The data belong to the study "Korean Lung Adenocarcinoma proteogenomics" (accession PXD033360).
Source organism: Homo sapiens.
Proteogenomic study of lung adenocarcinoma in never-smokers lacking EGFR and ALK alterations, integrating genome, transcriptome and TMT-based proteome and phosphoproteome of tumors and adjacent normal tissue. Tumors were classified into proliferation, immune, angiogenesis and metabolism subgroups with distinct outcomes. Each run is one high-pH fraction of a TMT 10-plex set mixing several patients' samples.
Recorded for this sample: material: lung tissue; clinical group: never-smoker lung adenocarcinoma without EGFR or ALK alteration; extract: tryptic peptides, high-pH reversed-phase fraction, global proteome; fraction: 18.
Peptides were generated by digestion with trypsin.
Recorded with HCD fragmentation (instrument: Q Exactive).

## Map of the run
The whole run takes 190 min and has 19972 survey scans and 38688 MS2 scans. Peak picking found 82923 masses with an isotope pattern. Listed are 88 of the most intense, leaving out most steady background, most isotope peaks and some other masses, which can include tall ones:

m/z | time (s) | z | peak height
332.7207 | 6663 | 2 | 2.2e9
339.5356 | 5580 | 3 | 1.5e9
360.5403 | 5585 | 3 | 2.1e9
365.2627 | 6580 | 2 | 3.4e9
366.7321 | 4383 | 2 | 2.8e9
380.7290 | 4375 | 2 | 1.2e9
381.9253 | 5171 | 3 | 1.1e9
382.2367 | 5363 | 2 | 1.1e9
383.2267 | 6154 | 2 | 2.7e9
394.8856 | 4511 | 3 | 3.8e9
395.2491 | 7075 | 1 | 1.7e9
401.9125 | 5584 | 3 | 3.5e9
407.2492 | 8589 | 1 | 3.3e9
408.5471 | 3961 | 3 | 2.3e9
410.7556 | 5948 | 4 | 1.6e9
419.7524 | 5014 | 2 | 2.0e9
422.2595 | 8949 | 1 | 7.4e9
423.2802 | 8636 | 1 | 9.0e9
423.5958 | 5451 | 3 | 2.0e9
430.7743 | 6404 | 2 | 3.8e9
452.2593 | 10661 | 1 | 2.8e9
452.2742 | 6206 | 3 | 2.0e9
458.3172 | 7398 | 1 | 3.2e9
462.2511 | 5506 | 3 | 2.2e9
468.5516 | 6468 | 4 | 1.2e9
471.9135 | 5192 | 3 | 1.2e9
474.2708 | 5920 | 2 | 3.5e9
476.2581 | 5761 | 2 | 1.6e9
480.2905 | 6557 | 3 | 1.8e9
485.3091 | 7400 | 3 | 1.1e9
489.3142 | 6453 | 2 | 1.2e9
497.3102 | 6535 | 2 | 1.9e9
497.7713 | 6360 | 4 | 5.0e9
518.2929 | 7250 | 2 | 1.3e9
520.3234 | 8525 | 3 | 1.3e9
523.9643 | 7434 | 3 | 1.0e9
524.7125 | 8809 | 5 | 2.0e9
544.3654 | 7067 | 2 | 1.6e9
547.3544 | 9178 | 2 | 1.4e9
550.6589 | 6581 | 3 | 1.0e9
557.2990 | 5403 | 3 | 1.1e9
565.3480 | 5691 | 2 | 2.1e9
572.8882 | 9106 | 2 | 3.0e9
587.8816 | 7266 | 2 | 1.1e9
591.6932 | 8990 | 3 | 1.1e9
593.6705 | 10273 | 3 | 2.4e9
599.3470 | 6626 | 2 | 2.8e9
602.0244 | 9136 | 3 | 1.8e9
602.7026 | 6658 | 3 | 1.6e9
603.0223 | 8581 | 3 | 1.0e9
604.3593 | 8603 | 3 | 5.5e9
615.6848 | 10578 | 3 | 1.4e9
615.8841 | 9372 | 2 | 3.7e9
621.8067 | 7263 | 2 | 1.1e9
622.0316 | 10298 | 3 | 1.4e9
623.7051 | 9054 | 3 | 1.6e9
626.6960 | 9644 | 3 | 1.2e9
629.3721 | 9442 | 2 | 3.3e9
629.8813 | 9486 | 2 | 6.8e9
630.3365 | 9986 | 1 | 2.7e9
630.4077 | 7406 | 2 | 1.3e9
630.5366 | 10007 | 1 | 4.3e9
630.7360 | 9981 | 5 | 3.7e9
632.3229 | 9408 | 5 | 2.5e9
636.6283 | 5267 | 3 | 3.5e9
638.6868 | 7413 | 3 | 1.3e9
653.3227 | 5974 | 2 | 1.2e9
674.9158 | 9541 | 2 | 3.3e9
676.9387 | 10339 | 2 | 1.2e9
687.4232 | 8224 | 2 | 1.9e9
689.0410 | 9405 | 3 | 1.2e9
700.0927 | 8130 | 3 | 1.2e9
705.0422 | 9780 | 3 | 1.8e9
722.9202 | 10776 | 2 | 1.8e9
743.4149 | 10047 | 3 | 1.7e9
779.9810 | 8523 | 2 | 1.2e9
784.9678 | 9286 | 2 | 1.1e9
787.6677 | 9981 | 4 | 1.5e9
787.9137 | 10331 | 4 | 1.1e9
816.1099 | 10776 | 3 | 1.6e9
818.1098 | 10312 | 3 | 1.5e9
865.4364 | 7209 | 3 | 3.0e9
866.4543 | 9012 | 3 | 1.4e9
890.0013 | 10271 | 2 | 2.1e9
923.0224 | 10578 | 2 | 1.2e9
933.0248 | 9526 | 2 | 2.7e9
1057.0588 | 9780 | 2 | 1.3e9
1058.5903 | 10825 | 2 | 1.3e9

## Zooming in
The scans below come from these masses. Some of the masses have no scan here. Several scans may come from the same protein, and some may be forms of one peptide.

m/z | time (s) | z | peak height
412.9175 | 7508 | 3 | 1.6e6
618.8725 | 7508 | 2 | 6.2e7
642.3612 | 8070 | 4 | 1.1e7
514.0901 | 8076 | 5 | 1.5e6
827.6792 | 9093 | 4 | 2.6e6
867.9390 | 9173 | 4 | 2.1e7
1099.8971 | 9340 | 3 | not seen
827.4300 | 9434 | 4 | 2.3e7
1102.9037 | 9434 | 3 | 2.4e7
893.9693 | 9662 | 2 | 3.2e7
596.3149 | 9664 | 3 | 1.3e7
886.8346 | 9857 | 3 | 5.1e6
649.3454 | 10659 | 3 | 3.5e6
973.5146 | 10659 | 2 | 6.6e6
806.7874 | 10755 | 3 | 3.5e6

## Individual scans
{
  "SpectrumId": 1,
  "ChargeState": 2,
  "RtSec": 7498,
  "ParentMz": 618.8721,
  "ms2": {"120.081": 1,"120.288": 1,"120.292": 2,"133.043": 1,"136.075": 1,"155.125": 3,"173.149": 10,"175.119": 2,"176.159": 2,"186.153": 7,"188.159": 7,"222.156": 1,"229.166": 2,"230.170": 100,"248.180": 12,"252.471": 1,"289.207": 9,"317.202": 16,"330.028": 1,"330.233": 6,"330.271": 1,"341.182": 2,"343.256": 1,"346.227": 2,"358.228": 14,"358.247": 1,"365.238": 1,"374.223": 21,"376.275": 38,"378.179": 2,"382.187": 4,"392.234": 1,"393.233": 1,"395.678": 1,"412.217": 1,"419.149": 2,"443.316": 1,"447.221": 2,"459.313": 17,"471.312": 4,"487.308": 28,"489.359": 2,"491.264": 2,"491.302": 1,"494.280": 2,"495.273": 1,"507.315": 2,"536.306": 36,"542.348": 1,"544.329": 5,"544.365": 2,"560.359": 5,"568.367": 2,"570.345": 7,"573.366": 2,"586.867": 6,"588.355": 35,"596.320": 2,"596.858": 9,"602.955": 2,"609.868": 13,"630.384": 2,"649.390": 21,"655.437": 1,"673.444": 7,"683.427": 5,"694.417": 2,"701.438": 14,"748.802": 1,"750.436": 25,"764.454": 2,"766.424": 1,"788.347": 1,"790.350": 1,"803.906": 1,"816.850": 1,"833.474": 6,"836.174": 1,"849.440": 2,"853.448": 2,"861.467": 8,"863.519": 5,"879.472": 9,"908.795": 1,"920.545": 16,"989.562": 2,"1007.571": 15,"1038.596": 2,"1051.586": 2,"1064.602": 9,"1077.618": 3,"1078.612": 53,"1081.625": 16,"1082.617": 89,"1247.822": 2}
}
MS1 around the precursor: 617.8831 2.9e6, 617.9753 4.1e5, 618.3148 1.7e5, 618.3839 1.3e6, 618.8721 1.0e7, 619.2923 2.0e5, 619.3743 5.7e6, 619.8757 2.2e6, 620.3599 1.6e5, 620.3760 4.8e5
Peptide call: [TMT6plex]-SGLTLC[Carbamidomethyl]K[TMT6plex]
Confidence: firm, 99%
Ion assignments: 230.170 intact tag, 376.275 y1, 536.306 y2, 588.355 b4, 487.308 b3, 750.436 y4, 374.223 b2, 649.390 y3, 459.313 a3, 317.202 b1, 920.545 y6, 701.438 b5, 609.868 precursor-H2O++, 289.207 a1, 861.467 b6, 673.444 a5, 570.345 b4-H2O, 833.474 a6, 683.427 b5-H2O, 560.359 a4, 863.519 y5, 346.227 a2, 133.043 immonium C(cam)

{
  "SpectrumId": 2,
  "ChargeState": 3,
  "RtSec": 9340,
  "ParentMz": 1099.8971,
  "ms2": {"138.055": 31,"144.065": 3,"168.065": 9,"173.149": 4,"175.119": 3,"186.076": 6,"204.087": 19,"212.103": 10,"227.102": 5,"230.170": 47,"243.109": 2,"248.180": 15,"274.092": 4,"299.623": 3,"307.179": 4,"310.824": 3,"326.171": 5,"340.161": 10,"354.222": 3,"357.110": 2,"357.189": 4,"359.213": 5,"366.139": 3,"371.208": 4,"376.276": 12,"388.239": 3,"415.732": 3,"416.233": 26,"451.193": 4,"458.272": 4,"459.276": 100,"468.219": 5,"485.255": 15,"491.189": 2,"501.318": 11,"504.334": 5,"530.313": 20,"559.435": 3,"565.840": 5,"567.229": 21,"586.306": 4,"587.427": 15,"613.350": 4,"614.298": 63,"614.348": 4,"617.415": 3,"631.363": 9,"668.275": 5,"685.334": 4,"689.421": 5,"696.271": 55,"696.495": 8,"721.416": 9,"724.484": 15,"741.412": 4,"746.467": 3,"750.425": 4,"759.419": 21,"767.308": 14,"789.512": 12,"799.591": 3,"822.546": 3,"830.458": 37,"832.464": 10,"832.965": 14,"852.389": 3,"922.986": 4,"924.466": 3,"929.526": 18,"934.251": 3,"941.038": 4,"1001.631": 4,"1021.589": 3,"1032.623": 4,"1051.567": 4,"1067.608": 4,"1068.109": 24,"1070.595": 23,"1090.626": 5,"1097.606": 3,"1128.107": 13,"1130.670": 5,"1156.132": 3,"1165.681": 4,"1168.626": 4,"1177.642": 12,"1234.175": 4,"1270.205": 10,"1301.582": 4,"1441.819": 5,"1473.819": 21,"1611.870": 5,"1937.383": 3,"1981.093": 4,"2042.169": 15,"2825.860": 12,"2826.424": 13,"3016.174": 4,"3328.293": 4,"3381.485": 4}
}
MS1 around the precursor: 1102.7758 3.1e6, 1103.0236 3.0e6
Peptide call: [TMT6plex]-EGC[Trioxidation]EAIVDTGTSLM[Oxidation]VGPVDEVRELQK[TMT6plex]
Confidence: good, 90%
Ion assignments: 696.271 b4, 230.170 intact tag, 416.233 b2, 567.229 b3, 929.526 y14++, 767.308 b5, 376.276 y1, 501.318 y6++, 721.416 y10++, 565.840 y7++, 359.213 b1, 1441.819 y10, 668.275 a4, 504.334 y2, 1130.670 y7, 741.412 y11-NH3++, 614.348 y8-H2O++, 1001.631 y6, 617.415 y3, 746.467 y4, 388.239 a2

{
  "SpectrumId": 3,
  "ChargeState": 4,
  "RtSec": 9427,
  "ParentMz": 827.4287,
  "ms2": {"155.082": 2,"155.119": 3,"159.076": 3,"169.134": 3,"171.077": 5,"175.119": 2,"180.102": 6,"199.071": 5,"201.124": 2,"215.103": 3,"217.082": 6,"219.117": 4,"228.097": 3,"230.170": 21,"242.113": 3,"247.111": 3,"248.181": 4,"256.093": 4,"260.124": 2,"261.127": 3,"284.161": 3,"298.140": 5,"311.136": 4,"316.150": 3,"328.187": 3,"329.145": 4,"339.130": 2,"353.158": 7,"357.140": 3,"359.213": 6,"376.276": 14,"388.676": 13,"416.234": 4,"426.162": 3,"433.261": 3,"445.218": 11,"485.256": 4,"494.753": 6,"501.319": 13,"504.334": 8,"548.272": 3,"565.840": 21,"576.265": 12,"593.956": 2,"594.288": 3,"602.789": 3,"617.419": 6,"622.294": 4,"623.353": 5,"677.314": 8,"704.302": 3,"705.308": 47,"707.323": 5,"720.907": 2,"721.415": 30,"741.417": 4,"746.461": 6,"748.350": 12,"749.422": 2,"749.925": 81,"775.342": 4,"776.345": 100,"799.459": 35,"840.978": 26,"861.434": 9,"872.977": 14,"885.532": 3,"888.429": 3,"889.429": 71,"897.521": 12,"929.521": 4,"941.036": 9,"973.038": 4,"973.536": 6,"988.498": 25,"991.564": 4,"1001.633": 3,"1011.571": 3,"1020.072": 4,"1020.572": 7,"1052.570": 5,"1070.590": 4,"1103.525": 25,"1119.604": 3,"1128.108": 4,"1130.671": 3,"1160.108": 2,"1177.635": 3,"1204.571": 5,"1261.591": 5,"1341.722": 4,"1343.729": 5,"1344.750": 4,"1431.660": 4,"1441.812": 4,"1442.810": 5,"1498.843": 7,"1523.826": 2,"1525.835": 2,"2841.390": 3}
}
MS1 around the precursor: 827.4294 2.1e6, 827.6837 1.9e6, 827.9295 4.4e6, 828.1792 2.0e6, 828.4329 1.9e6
Compared with scan 2, the neutral mass is about 9.02 Da heavier. Shared peaks include scan 2's y4, y6, y6++, y7, y7++, y10, y10++ and y14++.
Peptide call: [TMT6plex]-EGC[Carbamidomethyl]EAIVDTGTSLM[Oxidation]VGPVDEVRELQK[TMT6plex]
Confidence: firm, 99%
Ion assignments: 776.345 b5, 749.925 y11++, 889.429 b6, 705.308 b4, 799.459 y12++, 721.415 y10++, 840.978 y13-CH4SO++, 988.498 b7, 1103.525 b8, 230.170 intact tag, 565.840 y7++, 872.977 y13++, 376.276 y1, 501.319 y6++, 897.521 y14-CH4SO++, 576.265 b3, 748.350 a5, 861.434 a6, 941.036 y15-CH4SO++, 677.314 a4, 504.334 y2, 1498.843 y11, 973.536 y15++ M+1, 746.461 y4, 217.082 int. DT, 359.213 b1, 617.419 y3, 1204.571 b9, 1261.591 b10, 298.140 int. VDT-H2O, 623.353 y8++, 1442.810 y10 M+1, 199.071 int. DT-H2O, 973.038 y15++, 219.117 int. M[Oxidation]V-CO, 741.417 y11-NH3++, 929.521 y14++, 416.234 b2, 1128.108 y19-CH4SO++, 1431.660 b12-H2O, 1441.812 y10, 242.113 int. TGT-H2O, 1130.671 y7, 159.076 int. TG, 215.103 int. VD, 548.272 a3, 316.150 int. VDT, 247.111 int. M[Oxidation]V, 328.187 int. IVD, 1001.633 y6, 885.532 y5-NH3, 261.127 int. LM[Oxidation], 155.082 int. GP, 201.124 int. SL, 260.124 int. TGT, 1160.108 y19++

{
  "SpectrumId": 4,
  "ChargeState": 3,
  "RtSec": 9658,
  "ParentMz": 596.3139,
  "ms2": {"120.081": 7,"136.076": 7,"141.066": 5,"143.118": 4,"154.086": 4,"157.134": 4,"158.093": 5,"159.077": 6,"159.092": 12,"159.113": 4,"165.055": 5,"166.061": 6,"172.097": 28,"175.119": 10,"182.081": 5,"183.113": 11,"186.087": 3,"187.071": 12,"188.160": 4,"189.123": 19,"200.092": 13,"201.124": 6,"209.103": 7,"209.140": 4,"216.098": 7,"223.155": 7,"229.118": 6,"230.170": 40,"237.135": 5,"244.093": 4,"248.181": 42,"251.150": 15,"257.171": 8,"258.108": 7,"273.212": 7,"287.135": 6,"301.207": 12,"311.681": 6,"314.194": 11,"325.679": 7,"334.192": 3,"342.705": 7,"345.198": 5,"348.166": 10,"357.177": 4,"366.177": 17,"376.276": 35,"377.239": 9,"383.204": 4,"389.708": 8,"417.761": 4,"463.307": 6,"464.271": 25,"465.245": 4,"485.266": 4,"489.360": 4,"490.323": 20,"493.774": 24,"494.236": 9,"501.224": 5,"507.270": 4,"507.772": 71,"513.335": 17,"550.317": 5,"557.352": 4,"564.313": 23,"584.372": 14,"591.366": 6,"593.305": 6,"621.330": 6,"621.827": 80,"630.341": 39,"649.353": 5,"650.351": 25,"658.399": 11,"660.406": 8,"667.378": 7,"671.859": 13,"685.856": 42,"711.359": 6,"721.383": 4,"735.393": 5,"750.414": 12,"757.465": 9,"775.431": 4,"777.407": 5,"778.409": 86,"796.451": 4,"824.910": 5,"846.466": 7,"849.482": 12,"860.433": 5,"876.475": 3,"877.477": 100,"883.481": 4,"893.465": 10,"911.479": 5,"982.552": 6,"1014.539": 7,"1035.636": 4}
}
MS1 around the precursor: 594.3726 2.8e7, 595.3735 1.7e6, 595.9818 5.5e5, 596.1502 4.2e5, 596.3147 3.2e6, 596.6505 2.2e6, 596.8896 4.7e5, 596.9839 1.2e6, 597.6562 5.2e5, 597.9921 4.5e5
Peptide call: [TMT6plex]-AYWQVHLDQVEVA
Confidence: firm, 99%
Ion assignments: 877.477 b5, 778.409 b4, 621.827 b8++, 507.772 b6++, 685.856 b9++, 230.170 intact tag, 650.351 b3, 464.271 b2, 564.313 b7++, 189.123 y2, 366.177 int. HLD, 251.150 int. HL, 159.092 immonium W, 849.482 a5, 750.414 a4, 301.207 b1, 494.236 int. HLDQ, 136.076 immonium Y, 216.098 int. DQ-CO, 1014.539 b6, 223.155 int. HL-CO, 273.212 a1, 201.124 int. LD-CO, 229.118 int. LD, 735.393 b10++, 237.135 int. VH, 209.140 int. VH-CO, 244.093 int. DQ, 465.245 int. VHLD, 357.177 int. LDQ

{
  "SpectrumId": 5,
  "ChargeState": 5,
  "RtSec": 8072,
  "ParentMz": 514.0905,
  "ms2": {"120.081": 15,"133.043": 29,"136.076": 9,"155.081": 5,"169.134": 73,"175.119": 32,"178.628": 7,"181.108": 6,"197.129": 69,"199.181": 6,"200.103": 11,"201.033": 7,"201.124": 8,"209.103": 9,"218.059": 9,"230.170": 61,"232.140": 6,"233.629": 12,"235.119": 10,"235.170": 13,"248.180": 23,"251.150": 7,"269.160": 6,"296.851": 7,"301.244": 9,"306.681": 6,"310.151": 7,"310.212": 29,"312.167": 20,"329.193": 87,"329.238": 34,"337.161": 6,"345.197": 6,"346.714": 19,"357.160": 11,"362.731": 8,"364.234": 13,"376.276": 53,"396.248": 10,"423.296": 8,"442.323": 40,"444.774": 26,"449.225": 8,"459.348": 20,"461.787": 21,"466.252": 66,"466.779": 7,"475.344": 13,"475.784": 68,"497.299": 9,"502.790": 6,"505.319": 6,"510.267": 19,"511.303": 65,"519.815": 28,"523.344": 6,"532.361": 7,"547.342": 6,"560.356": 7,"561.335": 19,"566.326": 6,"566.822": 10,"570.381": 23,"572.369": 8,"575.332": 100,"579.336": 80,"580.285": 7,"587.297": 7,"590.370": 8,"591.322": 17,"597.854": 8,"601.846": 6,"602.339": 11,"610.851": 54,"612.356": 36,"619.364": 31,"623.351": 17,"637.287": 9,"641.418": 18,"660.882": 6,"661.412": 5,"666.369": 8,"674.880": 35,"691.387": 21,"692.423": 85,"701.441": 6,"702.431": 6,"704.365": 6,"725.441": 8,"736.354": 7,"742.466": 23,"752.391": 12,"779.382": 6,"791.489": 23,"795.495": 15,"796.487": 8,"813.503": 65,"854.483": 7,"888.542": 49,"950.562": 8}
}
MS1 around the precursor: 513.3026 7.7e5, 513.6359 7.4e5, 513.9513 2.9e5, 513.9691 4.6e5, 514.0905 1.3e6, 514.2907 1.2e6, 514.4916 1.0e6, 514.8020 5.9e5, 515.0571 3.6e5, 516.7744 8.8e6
Peptide call: [TMT6plex]-VLQATAHAQAQLGC[Carbamidomethyl]PVIIHPGR
Confidence: firm, 99%
Ion assignments: 575.332 b9++, 329.193 y3, 692.423 y6, 579.336 y5, 169.134 int. PV-CO, 197.129 int. PV, 475.784 b7++, 466.252 y4, 511.303 b8++, 813.503 b6, 230.170 intact tag, 610.851 b10++, 888.542 y8, 442.323 b2, 674.880 b11++, 329.238 b1, 175.119 y1, 310.212 int. PVI, 133.043 immonium C(cam), 444.774 y8++, 570.381 b3, 791.489 y7, 742.466 b5, 312.167 y3-NH3, 346.714 y6++, 641.418 b4, 795.495 b6-H2O, 364.234 int. IIH, 233.629 y4++, 602.339 b10-NH3++, 357.160 int. C[Carbamidomethyl]PV, 200.103 int. QA, 396.248 y7++, 235.119 int. HP, 566.822 b9-NH3++, 301.244 a1, 209.103 int. AH, 218.059 int. GC[Carbamidomethyl], 449.225 y4-NH3, 423.296 int. PVII, 666.369 b11-NH3++, 725.441 b5-NH3, 950.562 b7, 251.150 int. IH, 466.779 b7-H2O++, 310.151 int. TAH, 296.851 y8+++, 560.356 int. PVIIH, 601.846 b10-H2O++, 337.161 int. HAQ, 502.790 b8-NH3++, 232.140 y2, 181.108 int. AH-CO, 566.326 b9-H2O++, 155.081 int. PG

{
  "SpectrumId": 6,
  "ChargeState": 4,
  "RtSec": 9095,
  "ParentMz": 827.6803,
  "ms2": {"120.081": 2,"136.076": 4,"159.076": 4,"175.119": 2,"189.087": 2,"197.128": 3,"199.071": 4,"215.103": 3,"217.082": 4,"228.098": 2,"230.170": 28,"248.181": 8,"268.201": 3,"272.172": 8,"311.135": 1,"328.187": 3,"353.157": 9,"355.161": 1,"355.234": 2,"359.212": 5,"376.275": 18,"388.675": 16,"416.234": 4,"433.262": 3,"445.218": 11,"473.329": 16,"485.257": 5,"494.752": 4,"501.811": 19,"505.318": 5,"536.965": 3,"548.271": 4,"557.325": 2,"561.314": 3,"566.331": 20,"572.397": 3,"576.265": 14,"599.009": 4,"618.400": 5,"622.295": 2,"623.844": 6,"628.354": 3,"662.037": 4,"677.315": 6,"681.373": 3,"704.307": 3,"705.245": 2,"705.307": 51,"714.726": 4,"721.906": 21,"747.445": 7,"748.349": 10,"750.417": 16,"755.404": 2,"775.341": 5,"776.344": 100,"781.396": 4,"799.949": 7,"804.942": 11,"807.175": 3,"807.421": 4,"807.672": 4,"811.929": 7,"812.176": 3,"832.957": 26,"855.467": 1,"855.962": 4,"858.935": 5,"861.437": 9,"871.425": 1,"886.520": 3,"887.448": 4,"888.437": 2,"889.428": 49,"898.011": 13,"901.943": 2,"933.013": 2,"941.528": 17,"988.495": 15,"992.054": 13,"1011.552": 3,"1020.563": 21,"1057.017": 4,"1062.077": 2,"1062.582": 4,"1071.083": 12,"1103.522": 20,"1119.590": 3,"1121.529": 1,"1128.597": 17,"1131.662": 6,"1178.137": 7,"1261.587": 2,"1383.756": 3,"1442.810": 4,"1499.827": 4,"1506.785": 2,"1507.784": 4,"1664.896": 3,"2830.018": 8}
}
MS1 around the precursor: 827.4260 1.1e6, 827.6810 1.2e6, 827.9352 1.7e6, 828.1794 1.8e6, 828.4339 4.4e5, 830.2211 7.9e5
Relative to scan 3, the neutral mass is about 1.01 Da heavier. Shared peaks include scan 3's b3, b4, b5, b6, b7, b8, b10 and y1. Shifted by that mass, divided by the ion's charge: that scan's y6++ to 501.811, y7 to 1131.662, y7++ to 566.331, y8++ to 623.844, y10 to 1442.810.
Peptide call: [TMT6plex]-EGC[Carbamidomethyl]EAIVDTGTSLM[Oxidation]VGPVDEVRELQ[Deamidated]K[TMT6plex]
Confidence: good, 90%
Ion assignments: 776.344 b5, 705.307 b4, 889.428 b6, 230.170 intact tag, 721.906 y10++, 566.331 y7++, 1103.522 b8, 501.811 y6++, 376.275 y1, 750.417 y11++, 988.495 b7, 576.265 b3, 748.349 a5, 861.437 a6, 747.445 y4, 799.949 y12++, 1131.662 y7, 677.315 a4, 623.844 y8++, 359.212 b1, 505.318 y2, 618.400 y3, 1442.810 y10, 416.234 b2, 1499.827 y11, 217.082 int. DT, 199.071 int. DT-H2O, 159.076 int. TG, 548.271 a3, 215.103 int. VD, 886.520 y5-NH3, 328.187 int. IVD, 197.128 int. PV, 189.087 int. TS, 1261.587 b10, 557.325 y7-H2O++, 871.425 b6-H2O

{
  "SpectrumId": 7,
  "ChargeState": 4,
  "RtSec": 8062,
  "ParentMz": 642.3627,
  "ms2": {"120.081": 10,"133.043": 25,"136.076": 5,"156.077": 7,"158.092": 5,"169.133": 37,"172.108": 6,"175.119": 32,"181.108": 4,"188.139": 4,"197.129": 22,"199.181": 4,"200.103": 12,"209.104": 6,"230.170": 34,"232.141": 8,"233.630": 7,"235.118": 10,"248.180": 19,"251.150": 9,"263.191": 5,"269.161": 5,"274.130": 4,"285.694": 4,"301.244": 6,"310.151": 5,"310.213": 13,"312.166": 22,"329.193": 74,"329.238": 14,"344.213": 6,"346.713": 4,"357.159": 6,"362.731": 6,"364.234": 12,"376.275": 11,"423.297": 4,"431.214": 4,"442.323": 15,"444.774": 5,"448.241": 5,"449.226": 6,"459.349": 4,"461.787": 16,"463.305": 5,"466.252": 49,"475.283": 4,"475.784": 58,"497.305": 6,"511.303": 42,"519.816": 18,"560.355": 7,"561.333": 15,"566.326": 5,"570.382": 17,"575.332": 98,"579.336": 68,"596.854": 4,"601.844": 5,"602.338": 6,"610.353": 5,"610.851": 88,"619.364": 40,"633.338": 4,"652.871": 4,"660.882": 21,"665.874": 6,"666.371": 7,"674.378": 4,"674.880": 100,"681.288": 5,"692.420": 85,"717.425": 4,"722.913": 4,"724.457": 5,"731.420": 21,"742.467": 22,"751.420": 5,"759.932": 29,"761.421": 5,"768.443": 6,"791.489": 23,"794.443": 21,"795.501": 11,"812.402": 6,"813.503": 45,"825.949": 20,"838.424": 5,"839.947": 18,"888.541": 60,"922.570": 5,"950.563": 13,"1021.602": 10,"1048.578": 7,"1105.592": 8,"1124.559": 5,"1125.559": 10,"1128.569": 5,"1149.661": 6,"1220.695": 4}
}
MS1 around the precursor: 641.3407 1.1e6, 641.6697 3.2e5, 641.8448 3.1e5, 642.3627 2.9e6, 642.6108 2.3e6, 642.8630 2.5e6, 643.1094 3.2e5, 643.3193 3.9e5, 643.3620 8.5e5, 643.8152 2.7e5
The same neutral mass as scan 5, at another charge and at about the same time. Shared peaks include scan 5's y4, y4++, y5, y6, y6++, y7, y8 and y8++.
Peptide call: [TMT6plex]-VLQATAHAQAQLGC[Carbamidomethyl]PVIIHPGR
Confidence: firm, 99%
Ion assignments: 674.880 b11++, 575.332 b9++, 610.851 b10++, 692.420 y6, 329.193 y3, 579.336 y5, 888.541 y8, 475.784 b7++, 466.252 y4, 813.503 b6, 511.303 b8++, 169.133 int. PV-CO, 230.170 intact tag, 175.119 y1, 759.932 b13++, 133.043 immonium C(cam), 791.489 y7, 312.166 y3-NH3, 197.129 int. PV, 742.467 b5, 731.420 b12++, 839.947 b14++, 570.382 b3, 442.323 b2, 329.238 b1, 950.563 b7, 310.213 int. PVI, 200.103 int. QA, 364.234 int. IIH, 1021.602 b8, 235.118 int. HP, 251.150 int. IH, 1105.592 y10, 232.141 y2, 560.355 int. PVIIH, 233.630 y4++, 666.371 b11-NH3++, 1048.578 y9, 665.874 b11-H2O++, 209.104 int. AH, 1149.661 b9, 172.108 int. QA-CO, 602.338 b10-NH3++, 301.244 a1, 357.159 int. C[Carbamidomethyl]PV, 449.226 y4-NH3, 724.457 b5-H2O, 463.305 int. VIIH, 444.774 y8++, 601.844 b10-H2O++, 751.420 b13-NH3++, 310.151 int. TAH, 566.326 b9-H2O++, 922.570 a7, 158.092 y1-NH3, 448.241 y4-H2O, 423.297 int. PVII, 181.108 int. AH-CO, 722.913 b12-NH3++, 346.713 y6++, 1220.695 b10

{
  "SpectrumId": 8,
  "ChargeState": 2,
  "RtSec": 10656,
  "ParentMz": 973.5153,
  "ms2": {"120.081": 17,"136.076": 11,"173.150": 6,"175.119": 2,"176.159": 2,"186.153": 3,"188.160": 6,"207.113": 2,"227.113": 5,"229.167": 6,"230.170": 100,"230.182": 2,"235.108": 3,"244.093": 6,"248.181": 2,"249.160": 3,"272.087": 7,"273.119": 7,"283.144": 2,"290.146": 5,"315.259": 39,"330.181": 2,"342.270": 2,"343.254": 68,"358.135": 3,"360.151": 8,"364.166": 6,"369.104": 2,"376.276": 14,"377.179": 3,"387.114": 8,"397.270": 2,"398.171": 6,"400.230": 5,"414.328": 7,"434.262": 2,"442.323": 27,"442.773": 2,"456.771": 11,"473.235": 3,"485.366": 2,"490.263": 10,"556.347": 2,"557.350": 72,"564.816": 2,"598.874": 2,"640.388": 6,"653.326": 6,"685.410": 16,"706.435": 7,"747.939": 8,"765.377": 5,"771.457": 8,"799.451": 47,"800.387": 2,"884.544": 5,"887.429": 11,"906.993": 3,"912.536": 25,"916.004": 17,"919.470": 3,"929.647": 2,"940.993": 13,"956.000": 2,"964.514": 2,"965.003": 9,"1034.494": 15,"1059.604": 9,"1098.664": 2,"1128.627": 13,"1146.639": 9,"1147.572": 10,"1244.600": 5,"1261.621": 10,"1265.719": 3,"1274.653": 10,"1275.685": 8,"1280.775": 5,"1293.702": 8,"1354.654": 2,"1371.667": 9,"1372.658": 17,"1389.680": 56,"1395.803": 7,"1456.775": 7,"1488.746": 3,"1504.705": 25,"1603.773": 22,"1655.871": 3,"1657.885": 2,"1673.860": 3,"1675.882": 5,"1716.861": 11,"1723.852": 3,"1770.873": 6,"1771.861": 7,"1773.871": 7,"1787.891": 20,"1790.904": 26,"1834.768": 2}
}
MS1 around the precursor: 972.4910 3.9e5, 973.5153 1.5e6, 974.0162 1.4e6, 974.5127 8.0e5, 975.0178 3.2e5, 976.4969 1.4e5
Peptide call: [TMT6plex]-LVDQNIFSFYLSRD
Confidence: firm, 99%
Ion assignments: 230.170 intact tag, 557.350 b3, 343.254 b1, 1389.680 y11, 799.451 b5, 315.259 a1, 442.323 b2, 912.536 b6, 1504.705 y12, 1603.773 y13, 120.081 immonium F, 1372.658 y11-NH3, 685.410 b4, 1034.494 y8, 1128.627 b8-H2O, 887.429 y7, 136.076 immonium Y, 1261.621 y10, 490.263 y4, 1147.572 y9, 1146.639 b8, 1059.604 b7, 965.003 precursor-NH3++, 1371.667 y11-H2O, 771.457 a5, 1293.702 b9, 1275.685 b9-H2O, 360.151 y3-NH3, 273.119 y2-NH3, 414.328 a2, 1456.775 b10, 653.326 y5, 244.093 int. DQ, 398.171 int. SFY, 1244.600 y10-NH3, 884.544 a6, 290.146 y2, 235.108 int. FS, 377.179 y3, 906.993 b13++, 473.235 y4-NH3, 358.135 int. DQN, 964.514 precursor-H2O++, 800.387 y6, 207.113 int. FS-CO

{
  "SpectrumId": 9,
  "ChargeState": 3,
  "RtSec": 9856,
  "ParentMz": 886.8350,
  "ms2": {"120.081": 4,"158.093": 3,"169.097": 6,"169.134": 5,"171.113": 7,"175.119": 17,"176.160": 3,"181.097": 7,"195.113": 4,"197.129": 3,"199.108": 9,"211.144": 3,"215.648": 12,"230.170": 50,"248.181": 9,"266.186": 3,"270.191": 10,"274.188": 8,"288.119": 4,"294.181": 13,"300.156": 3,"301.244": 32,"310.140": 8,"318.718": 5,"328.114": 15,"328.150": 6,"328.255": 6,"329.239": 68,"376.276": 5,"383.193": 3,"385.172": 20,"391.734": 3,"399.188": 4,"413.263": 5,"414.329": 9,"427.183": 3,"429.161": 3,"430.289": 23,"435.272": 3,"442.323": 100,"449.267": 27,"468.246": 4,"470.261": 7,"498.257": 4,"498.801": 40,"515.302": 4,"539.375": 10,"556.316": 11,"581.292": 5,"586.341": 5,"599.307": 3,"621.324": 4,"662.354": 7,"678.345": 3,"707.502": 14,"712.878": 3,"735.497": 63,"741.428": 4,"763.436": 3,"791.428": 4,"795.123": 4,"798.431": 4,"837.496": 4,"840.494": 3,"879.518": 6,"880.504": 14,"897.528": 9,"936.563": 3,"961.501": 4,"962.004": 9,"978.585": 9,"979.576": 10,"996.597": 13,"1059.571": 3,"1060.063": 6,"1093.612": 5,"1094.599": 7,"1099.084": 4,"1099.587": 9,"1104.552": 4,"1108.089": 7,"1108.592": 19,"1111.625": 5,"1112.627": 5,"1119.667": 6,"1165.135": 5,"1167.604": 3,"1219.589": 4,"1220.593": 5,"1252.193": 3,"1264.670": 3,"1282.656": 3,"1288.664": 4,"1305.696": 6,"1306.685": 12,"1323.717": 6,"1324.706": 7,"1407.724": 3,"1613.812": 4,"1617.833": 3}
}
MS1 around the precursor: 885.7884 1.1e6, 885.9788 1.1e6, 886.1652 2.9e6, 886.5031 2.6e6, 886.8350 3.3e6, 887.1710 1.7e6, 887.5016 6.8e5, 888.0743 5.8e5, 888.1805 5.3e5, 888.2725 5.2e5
Peptide call: [TMT6plex]-VLPPVPTEGLTPDDVPALADRVR with an M+2 precursor
Confidence: firm, 99%
Ion assignments: 442.323 b2, 329.239 b1, 735.497 b5, 230.170 intact tag, 498.801 y9++, 301.244 a1, 449.267 y8++, 430.289 y3, 385.172 int. PTEG, 1108.592 y21++ M+1, 175.119 y1, 328.114 int. PDD, 707.502 a5, 294.181 int. PPV, 996.597 y9, 1306.685 y12-NH3, 215.648 y3++, 556.316 y10++, 539.375 b3, 979.576 y9-NH3, 962.004 y18++ M+1, 978.585 y9-H2O, 1099.587 y21-NH3++, 414.329 a2, 897.528 y8, 199.108 int. PT, 310.140 int. PTE-H2O, 274.188 y2, 662.354 y12++, 1108.089 y21++, 181.097 int. PT-H2O, 171.113 int. GL, 1094.599 y10-NH3, 1305.696 y12-H2O, 879.518 y8-H2O, 328.150 int. PTE, 1119.667 b9, 169.097 int. PA, 1093.612 y10-H2O, 581.292 int. PVPTEG, 1112.627 y10 M+1, 413.263 y3-NH3, 1111.625 y10, 169.134 int. PV-CO, 195.113 int. PP, 498.257 int. PTEGL, 1099.084 y21-H2O++, 961.501 y18++, 621.324 int. PPVPTE, 288.119 int. TEG, 468.246 int. PALAD, 1059.571 y20++, 197.129 int. PV, 211.144 int. LP, 429.161 int. TPDD, 300.156 int. EGL, 427.183 int. PDDV, 599.307 int. PTEGLT, 712.878 y13++, 391.734 y7-H2O++, 383.193 int. DVPA, 158.093 y1-NH3, 1407.724 y13-NH3

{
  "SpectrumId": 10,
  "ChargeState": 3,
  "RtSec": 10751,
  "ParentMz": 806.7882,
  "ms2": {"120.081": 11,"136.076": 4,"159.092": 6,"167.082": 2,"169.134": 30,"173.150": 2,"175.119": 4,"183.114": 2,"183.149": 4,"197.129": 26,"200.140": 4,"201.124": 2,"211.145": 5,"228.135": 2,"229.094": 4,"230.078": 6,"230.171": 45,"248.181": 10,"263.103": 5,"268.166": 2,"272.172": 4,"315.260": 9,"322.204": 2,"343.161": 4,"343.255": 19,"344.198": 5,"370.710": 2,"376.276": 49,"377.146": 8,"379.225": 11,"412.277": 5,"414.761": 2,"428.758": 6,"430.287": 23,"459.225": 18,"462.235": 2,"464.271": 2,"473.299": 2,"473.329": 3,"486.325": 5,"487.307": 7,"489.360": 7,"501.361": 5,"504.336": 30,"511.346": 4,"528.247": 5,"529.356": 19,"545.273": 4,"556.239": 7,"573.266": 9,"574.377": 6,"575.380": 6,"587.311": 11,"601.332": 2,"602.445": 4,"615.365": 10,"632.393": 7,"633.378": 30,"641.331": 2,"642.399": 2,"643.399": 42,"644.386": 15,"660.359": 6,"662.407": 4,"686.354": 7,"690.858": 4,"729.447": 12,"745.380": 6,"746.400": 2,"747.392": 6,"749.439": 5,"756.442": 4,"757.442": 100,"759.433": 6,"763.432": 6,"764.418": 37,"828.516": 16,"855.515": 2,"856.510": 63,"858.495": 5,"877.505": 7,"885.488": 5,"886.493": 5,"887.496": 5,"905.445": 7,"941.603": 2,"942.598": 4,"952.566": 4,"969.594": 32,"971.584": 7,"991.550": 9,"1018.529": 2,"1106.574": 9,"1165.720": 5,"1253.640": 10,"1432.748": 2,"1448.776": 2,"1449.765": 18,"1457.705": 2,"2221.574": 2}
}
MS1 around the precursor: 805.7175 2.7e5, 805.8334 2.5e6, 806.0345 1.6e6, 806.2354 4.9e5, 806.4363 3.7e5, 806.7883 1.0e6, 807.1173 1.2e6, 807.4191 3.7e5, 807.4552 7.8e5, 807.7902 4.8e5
Peptide call: [TMT6plex]-ISVNNVLPVFDNLMQ[Deamidated]QK[TMT6plex]
Confidence: firm, 99%
Ion assignments: 757.442 b5, 856.510 b6, 376.276 y1, 230.171 intact tag, 643.399 b4, 764.418 y4, 969.594 b7, 504.336 y2, 169.134 int. PV-CO, 633.378 y3, 197.129 int. PV, 430.287 b2, 343.255 b1, 529.356 b3, 1449.765 y10, 459.225 int. PVFD, 828.516 a6, 729.447 a5, 120.081 immonium F, 615.365 y3-H2O, 1253.640 y8, 991.550 y6, 315.260 a1, 573.266 int. PVFDN, 1106.574 y7, 377.146 int. FDN, 686.354 int. PVFDNL, 877.505 y5, 487.307 y2-NH3, 230.078 int. DN, 747.392 y4-NH3, 412.277 b2-H2O, 1165.720 b9, 211.145 int. LP, 263.103 int. FD, 501.361 a3, 344.198 int. PVF, 486.325 y2-H2O, 200.140 int. NL-CO, 511.346 b3-H2O, 229.094 int. NN, 343.161 int. DNL, 952.566 b7-NH3, 183.149 int. LP-CO, 545.273 y7-NH3++, 228.135 int. NL, 1432.748 y10-NH3, 941.603 a7

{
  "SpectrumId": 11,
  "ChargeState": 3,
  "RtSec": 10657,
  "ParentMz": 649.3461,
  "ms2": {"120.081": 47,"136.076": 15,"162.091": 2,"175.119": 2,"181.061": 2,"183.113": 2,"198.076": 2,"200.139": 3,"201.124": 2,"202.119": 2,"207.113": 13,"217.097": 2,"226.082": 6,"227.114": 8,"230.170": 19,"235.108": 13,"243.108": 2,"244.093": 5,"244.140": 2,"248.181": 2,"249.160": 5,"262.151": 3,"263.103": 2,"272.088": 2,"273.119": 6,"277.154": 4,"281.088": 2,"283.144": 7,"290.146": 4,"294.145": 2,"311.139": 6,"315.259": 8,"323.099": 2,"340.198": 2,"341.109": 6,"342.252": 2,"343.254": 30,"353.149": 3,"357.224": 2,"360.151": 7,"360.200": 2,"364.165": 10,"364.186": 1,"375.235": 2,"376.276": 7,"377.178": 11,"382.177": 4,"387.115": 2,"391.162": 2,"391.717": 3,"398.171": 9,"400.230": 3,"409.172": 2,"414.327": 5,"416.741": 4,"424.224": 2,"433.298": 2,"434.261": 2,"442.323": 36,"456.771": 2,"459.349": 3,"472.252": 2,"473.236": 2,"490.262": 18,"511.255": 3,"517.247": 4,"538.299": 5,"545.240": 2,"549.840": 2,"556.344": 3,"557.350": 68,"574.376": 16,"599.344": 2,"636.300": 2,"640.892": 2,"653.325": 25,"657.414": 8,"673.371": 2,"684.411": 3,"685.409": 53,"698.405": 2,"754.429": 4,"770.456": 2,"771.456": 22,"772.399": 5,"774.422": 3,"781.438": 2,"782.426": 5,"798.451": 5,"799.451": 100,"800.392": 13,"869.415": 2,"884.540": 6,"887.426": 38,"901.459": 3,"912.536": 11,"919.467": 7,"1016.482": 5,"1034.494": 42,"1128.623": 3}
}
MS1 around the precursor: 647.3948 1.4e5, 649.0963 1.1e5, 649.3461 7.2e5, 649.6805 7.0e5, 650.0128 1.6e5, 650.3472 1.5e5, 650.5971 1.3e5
The same neutral mass as scan 8, in a different charge state and at about the same time. Shared peaks include that scan's b6, y2, y3, y4, y5, y6, y7 and y8.
Peptide call: [TMT6plex]-LVDQNIFSFYLSRD
Confidence: firm, 99%
Ion assignments: 799.451 b5, 557.350 b3, 685.409 b4, 120.081 immonium F, 1034.494 y8, 887.426 y7, 442.323 b2, 343.254 b1, 653.325 y5, 771.456 a5, 230.170 intact tag, 490.262 y4, 136.076 immonium Y, 800.392 y6, 235.108 int. FS, 207.113 int. FS-CO, 377.178 y3, 912.536 b6, 364.165 int. FSF-H2O, 398.171 int. SFY, 315.259 a1, 657.414 a4, 283.144 int. FY-CO, 360.151 y3-NH3, 273.119 y2-NH3, 311.139 int. FY, 884.540 a6, 249.160 int. YL-CO, 414.327 a2, 1016.482 y8-H2O, 782.426 b5-NH3, 244.093 int. DQ, 277.154 int. YL, 290.146 y2, 382.177 int. FSF, 1128.623 b8-H2O, 511.255 int. SFYL, 244.140 int. SR, 636.300 y5-NH3, 473.236 y4-NH3, 183.113 int. LS-H2O, 869.415 y7-H2O, 357.224 int. LSR, 781.438 b5-H2O, 545.240 int. FSFY, 217.097 int. FS-H2O, 472.252 y4-H2O, 201.124 int. LS, 243.108 int. QN, 424.224 int. FYL, 364.186 int. YLS

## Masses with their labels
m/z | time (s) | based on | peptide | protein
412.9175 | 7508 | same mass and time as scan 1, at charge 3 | [TMT6plex]-SGLTLC[Carbamidomethyl]K[TMT6plex] | CTSD
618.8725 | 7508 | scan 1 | [TMT6plex]-SGLTLC[Carbamidomethyl]K[TMT6plex] | CTSD
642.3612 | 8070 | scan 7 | [TMT6plex]-VLQATAHAQAQLGC[Carbamidomethyl]PVIIHPGR | PTER
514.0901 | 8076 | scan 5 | [TMT6plex]-VLQATAHAQAQLGC[Carbamidomethyl]PVIIHPGR | PTER
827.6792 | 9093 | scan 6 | [TMT6plex]-EGC[Carbamidomethyl]EAIVDTGTSLM[Oxidation]VGPVDEVRELQ[Deamidated]K[TMT6plex] | CTSD
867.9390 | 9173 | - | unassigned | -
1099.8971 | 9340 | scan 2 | [TMT6plex]-EGC[Trioxidation]EAIVDTGTSLM[Oxidation]VGPVDEVRELQK[TMT6plex] | CTSD
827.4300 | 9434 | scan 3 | [TMT6plex]-EGC[Carbamidomethyl]EAIVDTGTSLM[Oxidation]VGPVDEVRELQK[TMT6plex] | CTSD
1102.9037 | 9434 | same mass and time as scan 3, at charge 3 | [TMT6plex]-EGC[Carbamidomethyl]EAIVDTGTSLM[Oxidation]VGPVDEVRELQK[TMT6plex] | CTSD
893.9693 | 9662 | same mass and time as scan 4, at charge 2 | [TMT6plex]-AYWQVHLDQVEVA | CTSD
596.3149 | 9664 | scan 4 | [TMT6plex]-AYWQVHLDQVEVA | CTSD
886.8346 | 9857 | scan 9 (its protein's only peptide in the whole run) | [TMT6plex]-VLPPVPTEGLTPDDVPALADRVR with an M+2 precursor | AGPAT1 (rests on one peptide)
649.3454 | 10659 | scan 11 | [TMT6plex]-LVDQNIFSFYLSRD | CTSD
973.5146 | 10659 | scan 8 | [TMT6plex]-LVDQNIFSFYLSRD | CTSD
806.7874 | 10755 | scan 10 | [TMT6plex]-ISVNNVLPVFDNLMQ[Deamidated]QK[TMT6plex] | CTSD

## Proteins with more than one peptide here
- Scans 1, 2, 3, 4, 6, 8, 10 and 11: 5 peptides of Cathepsin D (CTSD, P07339). These scans cover residues 206-236 and 268-313 of its 412 residues.